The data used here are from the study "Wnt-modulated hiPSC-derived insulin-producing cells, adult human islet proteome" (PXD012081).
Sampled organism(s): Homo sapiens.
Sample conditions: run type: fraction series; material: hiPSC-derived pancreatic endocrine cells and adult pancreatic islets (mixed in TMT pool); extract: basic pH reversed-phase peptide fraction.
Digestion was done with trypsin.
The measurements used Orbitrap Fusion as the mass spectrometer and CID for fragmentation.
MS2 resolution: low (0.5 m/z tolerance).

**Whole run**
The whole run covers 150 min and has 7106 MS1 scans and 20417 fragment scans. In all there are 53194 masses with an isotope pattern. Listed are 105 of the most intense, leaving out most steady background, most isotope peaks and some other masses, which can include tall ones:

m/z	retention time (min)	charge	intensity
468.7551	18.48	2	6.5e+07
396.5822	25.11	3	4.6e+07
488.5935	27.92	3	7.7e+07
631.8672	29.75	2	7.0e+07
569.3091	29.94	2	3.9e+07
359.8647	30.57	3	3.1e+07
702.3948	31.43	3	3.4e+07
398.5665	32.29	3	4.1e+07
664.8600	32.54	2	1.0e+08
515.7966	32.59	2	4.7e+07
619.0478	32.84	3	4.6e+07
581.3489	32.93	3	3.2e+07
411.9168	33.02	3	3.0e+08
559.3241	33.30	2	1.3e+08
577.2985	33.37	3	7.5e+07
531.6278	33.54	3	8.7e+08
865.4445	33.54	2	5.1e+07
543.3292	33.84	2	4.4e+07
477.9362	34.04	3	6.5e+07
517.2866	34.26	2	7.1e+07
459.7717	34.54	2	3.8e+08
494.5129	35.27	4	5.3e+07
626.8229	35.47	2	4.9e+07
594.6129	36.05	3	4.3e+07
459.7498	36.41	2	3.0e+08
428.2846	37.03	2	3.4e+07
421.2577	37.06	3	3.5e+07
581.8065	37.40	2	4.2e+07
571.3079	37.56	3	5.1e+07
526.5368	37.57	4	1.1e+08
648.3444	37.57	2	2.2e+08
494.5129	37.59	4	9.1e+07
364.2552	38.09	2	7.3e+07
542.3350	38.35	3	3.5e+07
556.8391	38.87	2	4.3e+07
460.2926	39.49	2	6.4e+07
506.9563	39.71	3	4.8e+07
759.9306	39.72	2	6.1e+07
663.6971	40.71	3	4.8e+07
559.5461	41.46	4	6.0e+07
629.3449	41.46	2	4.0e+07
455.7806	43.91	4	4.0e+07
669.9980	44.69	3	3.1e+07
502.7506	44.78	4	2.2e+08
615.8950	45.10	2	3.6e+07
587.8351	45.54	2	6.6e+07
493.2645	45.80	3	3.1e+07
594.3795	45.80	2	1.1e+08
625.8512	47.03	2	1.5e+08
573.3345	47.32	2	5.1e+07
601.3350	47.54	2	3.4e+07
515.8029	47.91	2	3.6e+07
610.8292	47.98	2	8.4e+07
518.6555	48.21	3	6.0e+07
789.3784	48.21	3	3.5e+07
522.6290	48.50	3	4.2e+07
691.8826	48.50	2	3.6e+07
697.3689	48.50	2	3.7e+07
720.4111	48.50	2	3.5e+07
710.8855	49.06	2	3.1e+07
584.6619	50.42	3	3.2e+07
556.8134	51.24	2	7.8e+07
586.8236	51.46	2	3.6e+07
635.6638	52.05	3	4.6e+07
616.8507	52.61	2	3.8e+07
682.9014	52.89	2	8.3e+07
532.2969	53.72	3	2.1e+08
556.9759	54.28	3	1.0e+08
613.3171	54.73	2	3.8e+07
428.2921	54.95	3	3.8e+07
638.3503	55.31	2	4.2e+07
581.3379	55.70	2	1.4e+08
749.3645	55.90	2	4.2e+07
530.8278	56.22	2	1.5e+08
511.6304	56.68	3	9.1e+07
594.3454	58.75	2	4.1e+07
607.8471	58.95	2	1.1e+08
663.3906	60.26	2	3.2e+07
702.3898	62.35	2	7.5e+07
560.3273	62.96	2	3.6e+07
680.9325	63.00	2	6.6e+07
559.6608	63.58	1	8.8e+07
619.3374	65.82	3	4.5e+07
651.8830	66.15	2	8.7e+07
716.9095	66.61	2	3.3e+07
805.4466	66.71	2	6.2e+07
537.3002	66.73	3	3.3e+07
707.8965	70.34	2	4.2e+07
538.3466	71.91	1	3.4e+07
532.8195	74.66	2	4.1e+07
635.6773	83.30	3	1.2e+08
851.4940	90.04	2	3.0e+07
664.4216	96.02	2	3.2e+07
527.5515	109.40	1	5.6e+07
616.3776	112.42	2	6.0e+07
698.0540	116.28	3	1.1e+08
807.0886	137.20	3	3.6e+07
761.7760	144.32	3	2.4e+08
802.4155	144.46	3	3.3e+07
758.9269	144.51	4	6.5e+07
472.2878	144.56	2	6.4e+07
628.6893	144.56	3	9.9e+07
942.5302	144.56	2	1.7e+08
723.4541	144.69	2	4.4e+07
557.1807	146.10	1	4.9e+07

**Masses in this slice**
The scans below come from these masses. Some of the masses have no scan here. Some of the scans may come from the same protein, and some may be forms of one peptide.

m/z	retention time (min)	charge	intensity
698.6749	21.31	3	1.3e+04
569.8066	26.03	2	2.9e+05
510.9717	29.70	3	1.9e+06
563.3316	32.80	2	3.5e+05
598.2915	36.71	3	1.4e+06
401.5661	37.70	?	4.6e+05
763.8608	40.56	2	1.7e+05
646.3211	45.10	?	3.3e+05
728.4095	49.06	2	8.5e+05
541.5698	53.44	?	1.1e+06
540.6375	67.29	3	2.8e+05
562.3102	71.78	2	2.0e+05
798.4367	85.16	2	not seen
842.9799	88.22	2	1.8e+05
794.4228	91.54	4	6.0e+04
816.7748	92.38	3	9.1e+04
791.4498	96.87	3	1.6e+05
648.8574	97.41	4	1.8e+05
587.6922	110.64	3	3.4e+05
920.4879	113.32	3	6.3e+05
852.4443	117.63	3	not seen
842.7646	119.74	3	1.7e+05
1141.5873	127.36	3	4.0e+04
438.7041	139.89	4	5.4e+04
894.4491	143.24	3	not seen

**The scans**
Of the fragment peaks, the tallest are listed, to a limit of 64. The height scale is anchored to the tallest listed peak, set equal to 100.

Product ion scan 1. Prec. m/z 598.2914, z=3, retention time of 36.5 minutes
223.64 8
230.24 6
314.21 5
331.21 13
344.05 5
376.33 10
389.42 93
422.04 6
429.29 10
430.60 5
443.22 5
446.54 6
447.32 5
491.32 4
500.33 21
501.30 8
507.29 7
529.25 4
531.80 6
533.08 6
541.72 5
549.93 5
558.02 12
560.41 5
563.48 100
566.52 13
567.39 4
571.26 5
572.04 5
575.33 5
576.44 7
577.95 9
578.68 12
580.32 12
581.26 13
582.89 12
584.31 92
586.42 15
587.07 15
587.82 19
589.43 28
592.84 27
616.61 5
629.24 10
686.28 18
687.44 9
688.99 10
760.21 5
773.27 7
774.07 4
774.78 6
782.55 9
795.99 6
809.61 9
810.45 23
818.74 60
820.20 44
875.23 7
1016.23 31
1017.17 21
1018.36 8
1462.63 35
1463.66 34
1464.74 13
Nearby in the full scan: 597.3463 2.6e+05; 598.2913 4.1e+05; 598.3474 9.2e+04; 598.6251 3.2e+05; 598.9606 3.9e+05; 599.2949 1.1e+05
Peak identities: 331.21 = y2+ +RR, 223.64 = y3++ +D, 575.33 = y4+ +E, 389.42 = y6++ +MA, 429.29 = b2+ +(+229.16)-AQ, 500.33 = b3+ +A, 686.28 = b4+ +W, 773.27 = b5+ +S, 1462.63 = b11+, 314.21 = y2-NH3+, 629.24 = y5-NH3+, 501.30 = b3+ isotope, 687.44 = b4+ isotope, 1463.66 = b11+ isotope
Possible peptides:
  (+229.16)-AQAWSQDMAEDRR, 99%

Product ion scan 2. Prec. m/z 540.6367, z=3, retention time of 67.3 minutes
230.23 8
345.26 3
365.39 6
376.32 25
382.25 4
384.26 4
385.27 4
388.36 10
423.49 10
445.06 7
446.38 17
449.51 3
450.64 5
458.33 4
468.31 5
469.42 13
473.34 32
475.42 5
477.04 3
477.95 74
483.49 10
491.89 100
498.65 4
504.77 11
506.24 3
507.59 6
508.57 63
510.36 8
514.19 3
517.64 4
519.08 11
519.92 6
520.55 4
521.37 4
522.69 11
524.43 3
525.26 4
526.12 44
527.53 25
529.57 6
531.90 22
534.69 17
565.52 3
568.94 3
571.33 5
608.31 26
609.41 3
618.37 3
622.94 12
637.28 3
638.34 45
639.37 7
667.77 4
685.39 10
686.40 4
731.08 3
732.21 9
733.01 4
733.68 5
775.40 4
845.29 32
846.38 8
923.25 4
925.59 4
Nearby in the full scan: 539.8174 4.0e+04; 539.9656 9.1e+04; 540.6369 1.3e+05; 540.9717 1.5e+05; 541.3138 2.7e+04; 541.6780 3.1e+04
Peak identities: 376.32 = y1+ +K(+229.16), 638.34 = y3+ +VY, 775.40 = y4+ +H, 468.31 = y5++ +C(+57.02), 525.26 = y6++ +N, 345.26 = b1+ +(+229.16)-D, 458.33 = b2+ +L, 571.33 = b3+ +I, 685.39 = b4+ +N, 845.29 = b5+ +C(+57.02), 423.49 = b5++, 491.89 = b6++ +H, 622.94 = b8++ +VY, 388.36 = y4++ or y7+++, 534.69 = precursor-H2O+++, 639.37 = y3+ isotope, 686.40 = b4+ isotope, 846.38 = b5+ isotope
Possible peptides:
  (+229.16)-DLINC(+57.02)HVYK(+229.16), 99%

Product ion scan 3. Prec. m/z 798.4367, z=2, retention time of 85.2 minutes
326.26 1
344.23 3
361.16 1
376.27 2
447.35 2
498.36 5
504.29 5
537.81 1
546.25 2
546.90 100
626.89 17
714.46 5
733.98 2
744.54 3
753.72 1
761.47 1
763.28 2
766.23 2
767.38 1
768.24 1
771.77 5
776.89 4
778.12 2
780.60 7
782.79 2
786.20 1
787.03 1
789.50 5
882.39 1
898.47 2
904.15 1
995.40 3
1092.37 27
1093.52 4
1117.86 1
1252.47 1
Peak identities: 376.27 = y1+ +K(+229.16), 447.35 = y2+ +A, 546.25 = y3+ +V, 714.46 = y5+ +PA, 995.40 = y8+ +PPS, 498.36 = y8++, 1092.37 = y9+ +P, 546.90 = y9++, 626.89 = y10++ +C(+57.02), 733.98 = y12++ +TL, 344.23 = b3+ +(+42.01)-STL, 504.29 = b4+ +C(+57.02), 882.39 = b8+, 789.50 = precursor-H2O++, 1093.52 = y9+ isotope
Possible peptides:
  (+42.01)-STLC(+57.02)PPPSPAVAK(+229.16), 99%

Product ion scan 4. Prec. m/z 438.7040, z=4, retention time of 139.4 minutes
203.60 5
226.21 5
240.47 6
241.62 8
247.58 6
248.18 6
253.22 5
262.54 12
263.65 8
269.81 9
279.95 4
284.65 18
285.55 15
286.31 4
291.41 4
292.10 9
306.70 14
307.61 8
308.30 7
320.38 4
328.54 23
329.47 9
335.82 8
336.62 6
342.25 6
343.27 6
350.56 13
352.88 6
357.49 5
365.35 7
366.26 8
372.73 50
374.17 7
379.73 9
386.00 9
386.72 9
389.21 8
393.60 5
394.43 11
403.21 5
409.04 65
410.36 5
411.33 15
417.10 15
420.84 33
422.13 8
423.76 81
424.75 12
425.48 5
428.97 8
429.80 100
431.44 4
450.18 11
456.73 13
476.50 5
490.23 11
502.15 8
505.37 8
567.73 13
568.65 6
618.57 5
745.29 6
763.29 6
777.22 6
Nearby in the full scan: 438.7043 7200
Peak identities: none
Possible peptides: none found

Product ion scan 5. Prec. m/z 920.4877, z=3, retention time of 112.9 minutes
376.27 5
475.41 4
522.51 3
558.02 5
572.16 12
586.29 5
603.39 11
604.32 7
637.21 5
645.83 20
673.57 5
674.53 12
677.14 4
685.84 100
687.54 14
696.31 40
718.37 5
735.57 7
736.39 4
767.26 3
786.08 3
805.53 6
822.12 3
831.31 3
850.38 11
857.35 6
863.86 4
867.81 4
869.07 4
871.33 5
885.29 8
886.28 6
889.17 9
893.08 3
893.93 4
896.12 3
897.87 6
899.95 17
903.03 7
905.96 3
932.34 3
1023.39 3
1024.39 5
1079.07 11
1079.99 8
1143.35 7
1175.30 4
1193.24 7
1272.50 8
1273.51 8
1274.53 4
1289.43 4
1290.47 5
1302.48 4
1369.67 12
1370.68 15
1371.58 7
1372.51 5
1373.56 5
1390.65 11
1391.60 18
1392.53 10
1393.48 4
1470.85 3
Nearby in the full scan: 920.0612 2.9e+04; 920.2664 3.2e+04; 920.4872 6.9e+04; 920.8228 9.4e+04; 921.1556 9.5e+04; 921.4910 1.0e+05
Peak identities: 376.27 = y1+ +K(+229.16), 475.41 = y2+ +V, 603.39 = y3+ +Q, 718.37 = y4+ +D, 1369.67 = y11+, 685.84 = y11++, 1470.85 = y12+ +T, 572.16 = b8++, 1390.65 = b10+ +FT, 696.31 = b10++, 1079.07 = b18++, 586.29 = y3-NH3+
Possible peptides:
  (+229.16)-AAREEC(+57.02)PVFTPPGGETLDQVK(+229.16), 99%

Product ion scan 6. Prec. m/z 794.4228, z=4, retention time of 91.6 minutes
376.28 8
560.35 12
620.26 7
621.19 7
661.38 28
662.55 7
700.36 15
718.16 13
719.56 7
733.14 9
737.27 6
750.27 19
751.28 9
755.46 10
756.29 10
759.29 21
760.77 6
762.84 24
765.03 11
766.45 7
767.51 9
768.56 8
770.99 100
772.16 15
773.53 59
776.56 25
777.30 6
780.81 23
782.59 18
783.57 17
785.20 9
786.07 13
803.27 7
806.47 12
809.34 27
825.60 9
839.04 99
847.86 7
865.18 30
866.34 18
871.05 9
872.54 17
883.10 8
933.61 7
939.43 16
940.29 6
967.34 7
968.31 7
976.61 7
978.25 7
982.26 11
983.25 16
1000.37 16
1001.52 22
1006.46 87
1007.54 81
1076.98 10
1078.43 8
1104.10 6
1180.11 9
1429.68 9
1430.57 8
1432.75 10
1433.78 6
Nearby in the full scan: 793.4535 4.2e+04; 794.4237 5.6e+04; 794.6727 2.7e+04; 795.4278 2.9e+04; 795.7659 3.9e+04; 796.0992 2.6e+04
Peak identities: 376.28 = y1+ +K(+229.16), 560.35 = y3+ +PS, 661.38 = y4+ +T, 776.56 = y5+ +D, 719.56 = y9++, 762.84 = y10++ +S, 806.47 = y11++ +S, 871.05 = y12++ +E, 700.36 = y13+++ +K(+229.16), 770.99 = y15+++ +LV, 809.34 = y16+++ +D, 750.27 = b4+, 865.18 = b5+ +D, 978.25 = b6+ +L, 718.16 = b8++ +VK(+229.16), 782.59 = b9++ +E, 839.04 = b16+++, 872.54 = b17+++ +T, 759.29 = y5-NH3+, 773.53 = b9-H2O++, 662.55 = y4+ isotope, 751.28 = b4+ isotope, 866.34 = b5+ isotope
Possible peptides:
  (+229.16)-EFEDDLVK(+229.16)ESSSC(+57.02)GK(+229.16)DTPSK(+229.16), 99%

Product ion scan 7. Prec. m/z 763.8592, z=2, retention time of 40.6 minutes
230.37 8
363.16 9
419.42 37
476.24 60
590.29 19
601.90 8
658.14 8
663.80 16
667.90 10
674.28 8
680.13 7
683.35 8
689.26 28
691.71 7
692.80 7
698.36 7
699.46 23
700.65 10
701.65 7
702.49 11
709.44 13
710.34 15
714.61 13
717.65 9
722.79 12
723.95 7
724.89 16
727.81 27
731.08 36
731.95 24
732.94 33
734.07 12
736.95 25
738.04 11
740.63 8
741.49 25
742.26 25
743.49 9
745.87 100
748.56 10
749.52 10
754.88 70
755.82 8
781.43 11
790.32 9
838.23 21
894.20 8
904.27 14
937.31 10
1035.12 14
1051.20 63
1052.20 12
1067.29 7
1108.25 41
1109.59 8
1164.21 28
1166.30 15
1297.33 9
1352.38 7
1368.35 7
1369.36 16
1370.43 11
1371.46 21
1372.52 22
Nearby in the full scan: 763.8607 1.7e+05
Peak identities: 363.16 = y3+ +TSR, 680.13 = y6+ +GME, 736.95 = y7+ +G, 838.23 = y8+ +T, 419.42 = y8++, 937.31 = y9+ +V, 1051.20 = y10+ +N, 1166.30 = y11+ +D, 476.24 = b2+ +(+229.16)-MD, 590.29 = b3+ +N, 689.26 = b4+ +V, 790.32 = b5+ +T, 904.27 = b7+ +GG, 1164.21 = b9+ +ME, 1352.38 = b11+ +TS, 754.88 = precursor-H2O++, 738.04 = y7+ isotope, 1052.20 = y10+ isotope
Possible peptides:
  (+229.16)-MDNVTGGMETSR, 99%

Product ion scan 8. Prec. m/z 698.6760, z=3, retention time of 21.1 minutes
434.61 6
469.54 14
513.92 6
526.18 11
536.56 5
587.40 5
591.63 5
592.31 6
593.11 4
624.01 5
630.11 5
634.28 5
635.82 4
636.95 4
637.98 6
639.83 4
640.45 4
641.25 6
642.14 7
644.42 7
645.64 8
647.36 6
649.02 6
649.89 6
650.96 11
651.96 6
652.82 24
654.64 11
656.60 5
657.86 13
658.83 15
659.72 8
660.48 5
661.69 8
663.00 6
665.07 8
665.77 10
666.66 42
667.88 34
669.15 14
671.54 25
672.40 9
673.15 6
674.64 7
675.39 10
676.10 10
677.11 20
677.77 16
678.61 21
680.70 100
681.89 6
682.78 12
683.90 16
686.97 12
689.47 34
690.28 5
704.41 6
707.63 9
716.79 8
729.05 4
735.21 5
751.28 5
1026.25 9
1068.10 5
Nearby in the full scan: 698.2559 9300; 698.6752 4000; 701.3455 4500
Peak identities: none
Possible peptides: unidentified

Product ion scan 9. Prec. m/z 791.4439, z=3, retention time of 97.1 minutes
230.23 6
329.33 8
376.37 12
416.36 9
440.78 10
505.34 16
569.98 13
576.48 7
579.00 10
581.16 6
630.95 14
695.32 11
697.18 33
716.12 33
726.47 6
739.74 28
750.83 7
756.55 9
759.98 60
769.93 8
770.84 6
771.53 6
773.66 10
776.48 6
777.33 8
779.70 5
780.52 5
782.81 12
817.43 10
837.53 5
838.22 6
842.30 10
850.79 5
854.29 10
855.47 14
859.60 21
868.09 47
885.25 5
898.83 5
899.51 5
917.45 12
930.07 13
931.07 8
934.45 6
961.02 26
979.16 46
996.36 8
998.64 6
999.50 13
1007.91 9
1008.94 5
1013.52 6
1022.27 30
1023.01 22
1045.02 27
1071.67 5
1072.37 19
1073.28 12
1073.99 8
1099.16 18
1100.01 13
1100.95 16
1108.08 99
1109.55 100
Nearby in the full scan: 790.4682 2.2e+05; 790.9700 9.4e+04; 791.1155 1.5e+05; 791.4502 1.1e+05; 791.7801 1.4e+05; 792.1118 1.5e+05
Peak identities: 376.37 = y1+ +K(+229.16), 505.34 = y2+ +E, 576.48 = y3+ +A, 630.95 = y7++, 695.32 = y8++ +E, 759.98 = y9++ +E, 817.43 = y10++ +D, 979.16 = y13++ +PPE, 1022.27 = y14++ +S, 329.33 = b1+ +(+229.16)-V, 416.36 = b2+ +S, 999.50 = b14++
Possible peptides:
  (+229.16)-VSPPEDEEVK(+229.16)N(+0.98)LAEK(+229.16), 95%

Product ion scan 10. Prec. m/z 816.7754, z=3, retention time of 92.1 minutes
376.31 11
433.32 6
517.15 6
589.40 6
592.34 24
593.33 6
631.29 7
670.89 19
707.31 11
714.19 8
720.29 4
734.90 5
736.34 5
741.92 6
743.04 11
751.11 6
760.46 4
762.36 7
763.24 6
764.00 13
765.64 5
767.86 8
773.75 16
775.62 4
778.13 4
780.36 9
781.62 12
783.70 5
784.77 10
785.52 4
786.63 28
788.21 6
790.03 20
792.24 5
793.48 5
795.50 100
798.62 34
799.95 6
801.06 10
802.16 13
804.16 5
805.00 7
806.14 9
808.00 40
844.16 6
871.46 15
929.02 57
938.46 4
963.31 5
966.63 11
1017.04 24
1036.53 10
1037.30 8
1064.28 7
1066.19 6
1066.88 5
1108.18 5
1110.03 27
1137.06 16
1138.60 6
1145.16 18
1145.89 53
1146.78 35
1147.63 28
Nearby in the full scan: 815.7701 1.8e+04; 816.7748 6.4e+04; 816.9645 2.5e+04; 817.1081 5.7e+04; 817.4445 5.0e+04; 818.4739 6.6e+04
Peak identities: 376.31 = y1+ +K(+229.16), 592.34 = y3+ +SE, 707.31 = y4+ +D, 589.40 = y6++ +LK(+229.16), 670.89 = y7++ +Y, 764.00 = y9++ +SV, 844.16 = y10++ +C(+57.02), 966.63 = y13++ +GGM, 1017.04 = y14++ +T, 631.29 = b5+, 762.36 = b6+ +M, 871.46 = b12++, 929.02 = b13++ +D, 593.33 = y3+ isotope
Possible peptides:
  (+229.16)-SVTGGMC(+57.02)SVYLK(+229.16)DSEK(+229.16), 99%

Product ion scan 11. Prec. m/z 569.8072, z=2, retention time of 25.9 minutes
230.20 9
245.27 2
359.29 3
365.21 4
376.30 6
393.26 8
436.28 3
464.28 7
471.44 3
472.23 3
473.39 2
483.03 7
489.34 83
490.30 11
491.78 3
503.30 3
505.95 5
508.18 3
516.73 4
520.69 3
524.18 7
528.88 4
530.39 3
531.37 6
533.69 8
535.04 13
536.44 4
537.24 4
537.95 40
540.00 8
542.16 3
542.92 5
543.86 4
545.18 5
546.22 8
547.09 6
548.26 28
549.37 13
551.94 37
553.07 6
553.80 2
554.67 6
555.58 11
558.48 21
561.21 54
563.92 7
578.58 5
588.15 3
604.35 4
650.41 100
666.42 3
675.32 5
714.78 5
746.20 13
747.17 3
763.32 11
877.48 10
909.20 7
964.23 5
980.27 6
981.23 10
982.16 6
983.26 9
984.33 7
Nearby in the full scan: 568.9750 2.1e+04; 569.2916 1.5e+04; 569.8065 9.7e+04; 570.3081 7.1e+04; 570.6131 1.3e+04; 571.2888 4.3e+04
Peak identities: 376.30 = y3+ +NSR, 489.34 = y4+ +I, 604.35 = y5+ +D, 675.32 = y6+ +A, 746.20 = y7+ +A, 393.26 = b1+ +(+229.16)-Y, 464.28 = b2+ +A, 535.04 = b3+ +A, 650.41 = b4+ +D, 763.32 = b5+ +I, 877.48 = b6+ +N, 365.21 = a1+, 436.28 = a2+, 561.21 = precursor-H2O++, 490.30 = y4+ isotope, 747.17 = y7+ isotope
Possible peptides:
  (+229.16)-YAADINSR, 99%

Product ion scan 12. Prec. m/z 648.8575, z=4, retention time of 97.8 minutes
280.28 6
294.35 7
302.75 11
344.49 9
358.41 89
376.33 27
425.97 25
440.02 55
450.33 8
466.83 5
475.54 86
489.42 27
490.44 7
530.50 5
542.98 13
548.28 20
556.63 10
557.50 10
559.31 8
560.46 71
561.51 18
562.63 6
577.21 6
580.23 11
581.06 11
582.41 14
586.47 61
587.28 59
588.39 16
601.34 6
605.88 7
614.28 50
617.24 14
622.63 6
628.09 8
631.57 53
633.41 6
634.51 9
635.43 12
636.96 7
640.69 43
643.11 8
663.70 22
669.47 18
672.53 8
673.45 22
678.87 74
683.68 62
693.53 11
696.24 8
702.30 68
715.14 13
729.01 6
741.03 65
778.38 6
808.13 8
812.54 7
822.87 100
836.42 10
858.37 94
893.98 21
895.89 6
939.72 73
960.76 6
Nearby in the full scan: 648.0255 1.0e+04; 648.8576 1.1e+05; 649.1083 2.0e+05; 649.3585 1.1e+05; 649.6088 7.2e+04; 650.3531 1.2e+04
Peak identities: none
Possible peptides: no confident match

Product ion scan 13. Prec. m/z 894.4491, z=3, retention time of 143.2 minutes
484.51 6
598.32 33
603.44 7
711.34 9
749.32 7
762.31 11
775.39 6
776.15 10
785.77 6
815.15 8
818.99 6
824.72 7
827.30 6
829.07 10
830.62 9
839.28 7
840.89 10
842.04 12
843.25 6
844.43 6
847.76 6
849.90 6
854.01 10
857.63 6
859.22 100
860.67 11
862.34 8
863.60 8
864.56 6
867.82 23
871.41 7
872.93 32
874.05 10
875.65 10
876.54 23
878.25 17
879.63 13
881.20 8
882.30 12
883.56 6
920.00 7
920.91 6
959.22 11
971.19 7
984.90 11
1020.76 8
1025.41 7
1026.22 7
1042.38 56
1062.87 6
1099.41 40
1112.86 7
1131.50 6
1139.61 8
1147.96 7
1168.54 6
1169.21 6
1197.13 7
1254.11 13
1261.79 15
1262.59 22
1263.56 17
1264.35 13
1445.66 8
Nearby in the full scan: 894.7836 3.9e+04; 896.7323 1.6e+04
Peak identities: 598.32 = y5+, 842.04 = y7+ +ED, 971.19 = y8+ +E, 1131.50 = y9+ +C(+57.02), 1169.21 = y16++, 749.32 = b4+, 878.25 = b5+ +E, 711.34 = b7++ +WK(+229.16), 776.15 = b8++ +E, 984.90 = b11++ +C(+57.02)EE, 1042.38 = b12++ +D, 1099.41 = b13++ +N, 1147.96 = b14++ +P, 1254.11 = b16++ +VI
Possible peptides:
  (+229.16)-DLYQEWK(+229.16)EC(+57.02)EEDNPVIR, 99%

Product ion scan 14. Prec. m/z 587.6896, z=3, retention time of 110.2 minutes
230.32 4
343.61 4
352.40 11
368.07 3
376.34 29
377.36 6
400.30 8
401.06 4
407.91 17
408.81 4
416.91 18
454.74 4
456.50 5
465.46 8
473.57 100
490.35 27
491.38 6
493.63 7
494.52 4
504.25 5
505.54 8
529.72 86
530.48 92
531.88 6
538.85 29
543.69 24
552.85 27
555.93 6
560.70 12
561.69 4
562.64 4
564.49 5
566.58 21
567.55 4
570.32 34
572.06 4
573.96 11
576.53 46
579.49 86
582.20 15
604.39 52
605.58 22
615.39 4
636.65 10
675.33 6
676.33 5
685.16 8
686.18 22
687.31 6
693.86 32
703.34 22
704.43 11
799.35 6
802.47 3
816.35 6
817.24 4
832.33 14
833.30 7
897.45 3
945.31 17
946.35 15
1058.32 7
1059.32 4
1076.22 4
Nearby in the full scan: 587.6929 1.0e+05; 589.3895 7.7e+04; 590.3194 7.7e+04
Peak identities: 376.34 = y1+ +K(+229.16), 490.35 = y2+ +N, 604.39 = y3+ +N, 703.34 = y4+ +V, 352.40 = y4++, 816.35 = y5+ +I, 465.46 = y6++ +L, 832.33 = b6+, 416.91 = b6++, 945.31 = b7+ +L, 473.57 = b7++, 529.72 = b8++ +I, 579.49 = b9++ +V, 636.65 = b10++ +N, 693.86 = b11++ +N, 407.91 = b6-H2O++, 570.32 = b9-H2O++, 377.36 = y1+ isotope, 491.38 = y2+ isotope, 605.58 = y3+ isotope, 704.43 = y4+ isotope, 817.24 = y5+ isotope, 833.30 = b6+ isotope
Possible peptides:
  (+229.16)-DVTTSVLIVNNK(+229.16), 99%

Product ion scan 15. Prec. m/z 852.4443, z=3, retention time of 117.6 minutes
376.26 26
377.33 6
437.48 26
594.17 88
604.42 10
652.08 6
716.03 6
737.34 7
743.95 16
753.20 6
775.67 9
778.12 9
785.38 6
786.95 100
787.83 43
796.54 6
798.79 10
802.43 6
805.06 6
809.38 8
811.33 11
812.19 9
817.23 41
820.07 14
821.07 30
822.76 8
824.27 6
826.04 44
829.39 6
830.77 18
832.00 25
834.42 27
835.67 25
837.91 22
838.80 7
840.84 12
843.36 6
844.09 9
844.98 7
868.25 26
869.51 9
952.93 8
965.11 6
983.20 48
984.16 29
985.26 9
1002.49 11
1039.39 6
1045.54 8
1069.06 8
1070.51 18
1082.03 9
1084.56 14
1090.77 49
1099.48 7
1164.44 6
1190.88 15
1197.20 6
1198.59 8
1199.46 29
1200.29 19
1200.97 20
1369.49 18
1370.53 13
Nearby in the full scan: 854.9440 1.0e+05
Peak identities: 376.26 = y1+ +K(+229.16), 604.42 = y3+ +LD, 437.48 = y5++ +IR, 1002.49 = y6+ +E, 594.17 = y8++ +IA, 786.95 = y12++, 1084.56 = y17++, 753.20 = b5+, 868.25 = b6+ +D, 983.20 = b7+ +D, 1070.51 = b8+ +S, 1369.49 = b11+ +PSD, 1090.77 = b18++, 377.33 = y1+ isotope, 984.16 = b7+ isotope, 1370.53 = b11+ isotope
Possible peptides:
  (+229.16)-GTYTTDDSPSDIAEIRLDK(+229.16), 99%

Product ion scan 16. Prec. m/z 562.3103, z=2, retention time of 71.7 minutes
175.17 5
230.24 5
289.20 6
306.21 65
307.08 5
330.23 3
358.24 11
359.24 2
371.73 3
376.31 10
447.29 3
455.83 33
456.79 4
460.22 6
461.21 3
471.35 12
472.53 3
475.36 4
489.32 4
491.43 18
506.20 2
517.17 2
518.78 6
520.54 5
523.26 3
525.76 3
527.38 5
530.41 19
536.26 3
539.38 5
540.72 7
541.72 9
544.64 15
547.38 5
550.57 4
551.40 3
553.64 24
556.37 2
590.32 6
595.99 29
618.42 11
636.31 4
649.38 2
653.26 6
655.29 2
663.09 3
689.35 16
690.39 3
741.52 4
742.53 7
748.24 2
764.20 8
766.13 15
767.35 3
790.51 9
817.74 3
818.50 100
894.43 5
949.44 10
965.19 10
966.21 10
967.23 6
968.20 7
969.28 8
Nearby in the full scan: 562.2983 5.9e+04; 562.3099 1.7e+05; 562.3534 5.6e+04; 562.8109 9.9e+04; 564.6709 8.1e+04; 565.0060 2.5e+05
Peak identities: 175.17 = y1+ +R, 306.21 = y2+ +M, 506.20 = y4+ +AE, 653.26 = y5+ +F, 358.24 = b1+ +(+229.16)-Q, 471.35 = b2+ +L, 618.42 = b3+ +F, 689.35 = b4+ +A, 818.50 = b5+ +E, 949.44 = b6+ +M, 289.20 = y2-NH3+, 489.32 = y4-NH3+, 636.31 = y5-NH3+, 330.23 = a1+, 590.32 = a3+, 790.51 = a5+, 553.64 = precursor-H2O++, 359.24 = b1+ isotope, 472.53 = b2+ isotope, 690.39 = b4+ isotope
Possible peptides:
  (+229.16)-QLFAEMR, 99%

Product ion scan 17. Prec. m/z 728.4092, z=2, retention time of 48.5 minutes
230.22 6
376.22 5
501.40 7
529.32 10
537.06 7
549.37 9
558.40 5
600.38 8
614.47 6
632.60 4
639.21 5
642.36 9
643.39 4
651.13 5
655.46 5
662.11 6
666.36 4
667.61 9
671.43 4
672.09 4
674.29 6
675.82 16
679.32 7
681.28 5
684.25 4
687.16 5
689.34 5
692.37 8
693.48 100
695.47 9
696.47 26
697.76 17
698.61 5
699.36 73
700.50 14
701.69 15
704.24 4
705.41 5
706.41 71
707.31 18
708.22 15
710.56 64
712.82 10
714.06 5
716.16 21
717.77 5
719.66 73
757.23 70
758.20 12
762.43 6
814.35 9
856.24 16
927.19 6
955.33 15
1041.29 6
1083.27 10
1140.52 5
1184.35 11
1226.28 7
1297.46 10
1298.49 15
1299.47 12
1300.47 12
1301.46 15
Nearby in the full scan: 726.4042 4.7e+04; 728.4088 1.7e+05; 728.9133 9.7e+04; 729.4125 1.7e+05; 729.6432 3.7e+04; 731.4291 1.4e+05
Peak identities: 600.38 = y5+, 699.36 = y6+ +V, 814.35 = y7+ +D, 1041.29 = y9+ +NL, 529.32 = b3+ +(+229.16)-GQN, 642.36 = b4+ +L, 757.23 = b5+ +D, 856.24 = b6+ +V, 955.33 = b7+ +V, 1083.27 = b8+ +Q, 1184.35 = b9+ +T, 681.28 = y6-H2O+, 719.66 = precursor-H2O++, 643.39 = b4+ isotope, 700.50 = y6+ isotope, 758.20 = b5+ isotope
Possible peptides:
  (+229.16)-GQNLDVVQTPR, 99%

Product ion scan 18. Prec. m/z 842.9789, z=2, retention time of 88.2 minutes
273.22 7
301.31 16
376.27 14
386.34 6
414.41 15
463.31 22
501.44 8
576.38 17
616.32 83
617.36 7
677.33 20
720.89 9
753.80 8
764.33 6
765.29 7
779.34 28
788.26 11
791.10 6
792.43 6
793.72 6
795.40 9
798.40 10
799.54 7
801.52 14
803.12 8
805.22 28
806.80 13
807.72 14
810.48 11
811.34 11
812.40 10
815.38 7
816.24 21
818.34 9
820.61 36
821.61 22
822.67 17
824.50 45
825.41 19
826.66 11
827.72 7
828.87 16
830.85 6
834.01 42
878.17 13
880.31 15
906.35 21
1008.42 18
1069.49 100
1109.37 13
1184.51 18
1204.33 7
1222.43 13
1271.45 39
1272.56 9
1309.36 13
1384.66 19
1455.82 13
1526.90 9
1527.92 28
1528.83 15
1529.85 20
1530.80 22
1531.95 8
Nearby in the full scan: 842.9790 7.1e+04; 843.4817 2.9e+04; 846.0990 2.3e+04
Peak identities: 376.27 = y1+ +K(+229.16), 463.31 = y2+ +S, 576.38 = y3+ +L, 677.33 = y4+ +T, 805.22 = y5+ +Q, 906.35 = y6+ +T, 1069.49 = y7+ +Y, 1184.51 = y8+ +D, 1271.45 = y9+ +S, 1384.66 = y10+ +I, 301.31 = b1+ +(+229.16)-A, 414.41 = b2+ +I, 501.44 = b3+ +S, 616.32 = b4+ +D, 779.34 = b5+ +Y, 880.31 = b6+ +T, 1008.42 = b7+ +Q, 1109.37 = b8+ +T, 1222.43 = b9+ +L, 273.22 = a1+, 386.34 = a2+, 834.01 = precursor-H2O++, 617.36 = b4+ isotope, 1272.56 = y9+ isotope
Possible peptides:
  (+229.16)-AISDYTQTLSK(+229.16), 99%

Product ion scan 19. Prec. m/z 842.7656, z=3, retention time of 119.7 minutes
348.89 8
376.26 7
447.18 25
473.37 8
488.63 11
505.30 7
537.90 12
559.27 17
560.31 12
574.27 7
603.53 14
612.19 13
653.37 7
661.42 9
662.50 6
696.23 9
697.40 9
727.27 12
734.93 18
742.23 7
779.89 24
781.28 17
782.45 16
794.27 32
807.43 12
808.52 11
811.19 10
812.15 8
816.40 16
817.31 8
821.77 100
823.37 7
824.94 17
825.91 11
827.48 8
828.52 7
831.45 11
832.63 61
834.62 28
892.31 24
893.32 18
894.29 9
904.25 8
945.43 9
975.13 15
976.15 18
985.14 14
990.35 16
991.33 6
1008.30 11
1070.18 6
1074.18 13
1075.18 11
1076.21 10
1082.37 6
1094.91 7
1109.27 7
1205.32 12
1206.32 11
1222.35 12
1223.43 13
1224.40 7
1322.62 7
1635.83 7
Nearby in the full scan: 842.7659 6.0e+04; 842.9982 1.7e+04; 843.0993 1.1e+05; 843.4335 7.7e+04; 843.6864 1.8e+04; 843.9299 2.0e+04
Peak identities: 559.27 = y5+, 696.23 = y6+ +H, 892.31 = y8+ +PV, 1222.35 = y11+ +NTD, 612.19 = y11++, 661.42 = y12++ +V, 727.27 = y13++ +M, 574.27 = b3+ +(+229.16)-DTQ, 975.13 = b7+, 1074.18 = b8+ +V, 1205.32 = b9+ +M, 990.35 = y9-NH3+, 824.94 = y15-H2O++, 1082.37 = y20-H2O++, 742.23 = b5-NH3+, 991.33 = y9-NH3+ isotope, 1075.18 = b8+ isotope
Possible peptides:
  (+229.16)-DTQGQTDVMVNTDPVHGLLTR, 90%

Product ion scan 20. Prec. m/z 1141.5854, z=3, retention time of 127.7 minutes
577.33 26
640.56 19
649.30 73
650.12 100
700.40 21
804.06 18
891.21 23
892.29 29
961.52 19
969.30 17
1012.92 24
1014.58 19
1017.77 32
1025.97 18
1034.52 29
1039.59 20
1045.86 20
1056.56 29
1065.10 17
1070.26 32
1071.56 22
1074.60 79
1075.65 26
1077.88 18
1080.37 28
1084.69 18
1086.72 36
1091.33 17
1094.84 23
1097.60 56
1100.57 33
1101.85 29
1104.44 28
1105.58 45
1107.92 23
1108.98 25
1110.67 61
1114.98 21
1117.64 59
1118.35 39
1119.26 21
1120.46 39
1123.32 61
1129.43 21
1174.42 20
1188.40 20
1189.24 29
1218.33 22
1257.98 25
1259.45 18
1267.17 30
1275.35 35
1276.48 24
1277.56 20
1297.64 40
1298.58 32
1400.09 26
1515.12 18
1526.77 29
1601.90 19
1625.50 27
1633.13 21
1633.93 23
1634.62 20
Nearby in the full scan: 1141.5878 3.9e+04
Peak identities: 969.30 = y7+, 1056.56 = y8+ +S, 1297.64 = y11+ +GSP, 649.30 = y11++, 1025.97 = y18++, 1117.64 = y20++ +SP, 891.21 = b6+, 1188.40 = b9+ +PSI, 1091.33 = b19++, 1039.59 = y8-NH3+, 577.33 = y9++ or y15-H2O+++, 1174.42 = y21++ or b21-H2O++, 1275.35 = b23++ or b10+, 1298.58 = y11+ isotope
Possible peptides:
  (+229.16)-MQNNSSPSISPNTSFTSDGSPSPLGGIK(+229.16)R selected as M+1, 65%
  (+229.16)-MQNNSSPSISPN(+0.98)TSFTSDGSPSPLGGIK(+229.16)R, 25%
Deamidation and a 13C precursor both add about 1 Da.

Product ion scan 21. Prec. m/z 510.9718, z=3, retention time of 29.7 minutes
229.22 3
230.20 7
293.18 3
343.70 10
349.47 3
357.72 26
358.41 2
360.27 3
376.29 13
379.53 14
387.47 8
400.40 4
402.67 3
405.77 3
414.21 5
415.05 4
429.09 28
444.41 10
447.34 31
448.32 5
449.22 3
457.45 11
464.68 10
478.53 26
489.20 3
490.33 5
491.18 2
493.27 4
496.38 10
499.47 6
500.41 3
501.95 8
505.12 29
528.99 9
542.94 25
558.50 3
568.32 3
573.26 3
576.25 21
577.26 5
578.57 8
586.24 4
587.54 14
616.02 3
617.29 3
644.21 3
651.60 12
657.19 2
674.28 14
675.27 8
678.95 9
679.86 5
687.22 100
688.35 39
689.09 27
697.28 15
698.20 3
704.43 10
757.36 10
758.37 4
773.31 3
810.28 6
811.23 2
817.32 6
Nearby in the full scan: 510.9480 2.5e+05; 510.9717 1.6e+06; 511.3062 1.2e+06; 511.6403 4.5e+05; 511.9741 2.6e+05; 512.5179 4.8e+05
Peak identities: 376.29 = y1+ +K(+229.16), 447.34 = y2+ +A, 576.25 = y3+ +E, 704.43 = y4+ +Q, 616.02 = y8++, 457.45 = b2+ +(+229.16)-AR, 357.72 = b4++ +QE, 478.53 = b6++ +LQ, 542.94 = b7++ +E, 343.70 = y4-H2O++, 528.99 = y7-H2O++, 568.32 = b3-NH3+, 505.12 = precursor-H2O+++, 448.32 = y2+ isotope, 577.26 = y3+ isotope
Possible peptides:
  (+229.16)-ARQELQEAK(+229.16), 99%

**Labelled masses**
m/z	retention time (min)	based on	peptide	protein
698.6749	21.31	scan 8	no label	-
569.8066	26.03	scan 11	(+229.16)-YAADINSR	SMG1
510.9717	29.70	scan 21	(+229.16)-ARQELQEAK(+229.16)	NUMA1
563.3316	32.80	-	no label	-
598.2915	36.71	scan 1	(+229.16)-AQAWSQDMAEDRR	CUL7
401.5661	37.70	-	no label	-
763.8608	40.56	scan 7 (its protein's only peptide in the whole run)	(+229.16)-MDNVTGGMETSR	COLEC12 (rests on one peptide)
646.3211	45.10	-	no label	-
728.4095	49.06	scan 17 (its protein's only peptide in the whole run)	(+229.16)-GQNLDVVQTPR	PLXNB1 (rests on one peptide)
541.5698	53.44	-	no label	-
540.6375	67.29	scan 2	(+229.16)-DLINC(+57.02)HVYK(+229.16)	CUL7
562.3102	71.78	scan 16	(+229.16)-QLFAEMR	DTNA
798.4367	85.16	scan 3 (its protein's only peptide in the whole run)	(+42.01)-STLC(+57.02)PPPSPAVAK(+229.16)	C9orf72 (rests on one peptide)
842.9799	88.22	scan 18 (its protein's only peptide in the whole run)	(+229.16)-AISDYTQTLSK(+229.16)	HS3ST3A1 (or a close relative) (rests on one peptide)
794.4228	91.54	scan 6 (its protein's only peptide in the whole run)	(+229.16)-EFEDDLVK(+229.16)ESSSC(+57.02)GK(+229.16)DTPSK(+229.16)	RNMT (rests on one peptide)
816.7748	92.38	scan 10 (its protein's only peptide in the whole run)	(+229.16)-SVTGGMC(+57.02)SVYLK(+229.16)DSEK(+229.16)	SUPT5H (rests on one peptide)
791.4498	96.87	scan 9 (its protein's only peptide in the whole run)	(+229.16)-VSPPEDEEVK(+229.16)N(+0.98)LAEK(+229.16)	SUGP1 (rests on one peptide)
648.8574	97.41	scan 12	no label	-
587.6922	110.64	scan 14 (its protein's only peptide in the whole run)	(+229.16)-DVTTSVLIVNNK(+229.16)	GNMT (rests on one peptide)
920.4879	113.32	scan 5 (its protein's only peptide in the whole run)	(+229.16)-AAREEC(+57.02)PVFTPPGGETLDQVK(+229.16)	TIGAR (rests on one peptide)
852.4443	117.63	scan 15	(+229.16)-GTYTTDDSPSDIAEIRLDK(+229.16)	MYCBP2
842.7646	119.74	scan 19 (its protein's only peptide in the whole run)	(+229.16)-DTQGQTDVMVNTDPVHGLLTR	KANK4 (rests on one peptide)
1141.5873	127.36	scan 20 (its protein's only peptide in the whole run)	(+229.16)-MQNNSSPSISPNTSFTSDGSPSPLGGIK(+229.16)R selected as M+1 (uncertain)	XRN2 (rests on one peptide)
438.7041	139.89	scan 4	no label	-
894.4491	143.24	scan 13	(+229.16)-DLYQEWK(+229.16)EC(+57.02)EEDNPVIR	KIF13B

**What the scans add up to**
- Scans 1 and 2: 2 peptides of Cullin-7 (CUL7, Q14999). These scans cover residues 558-566 and 993-1005 of its 1698 residues.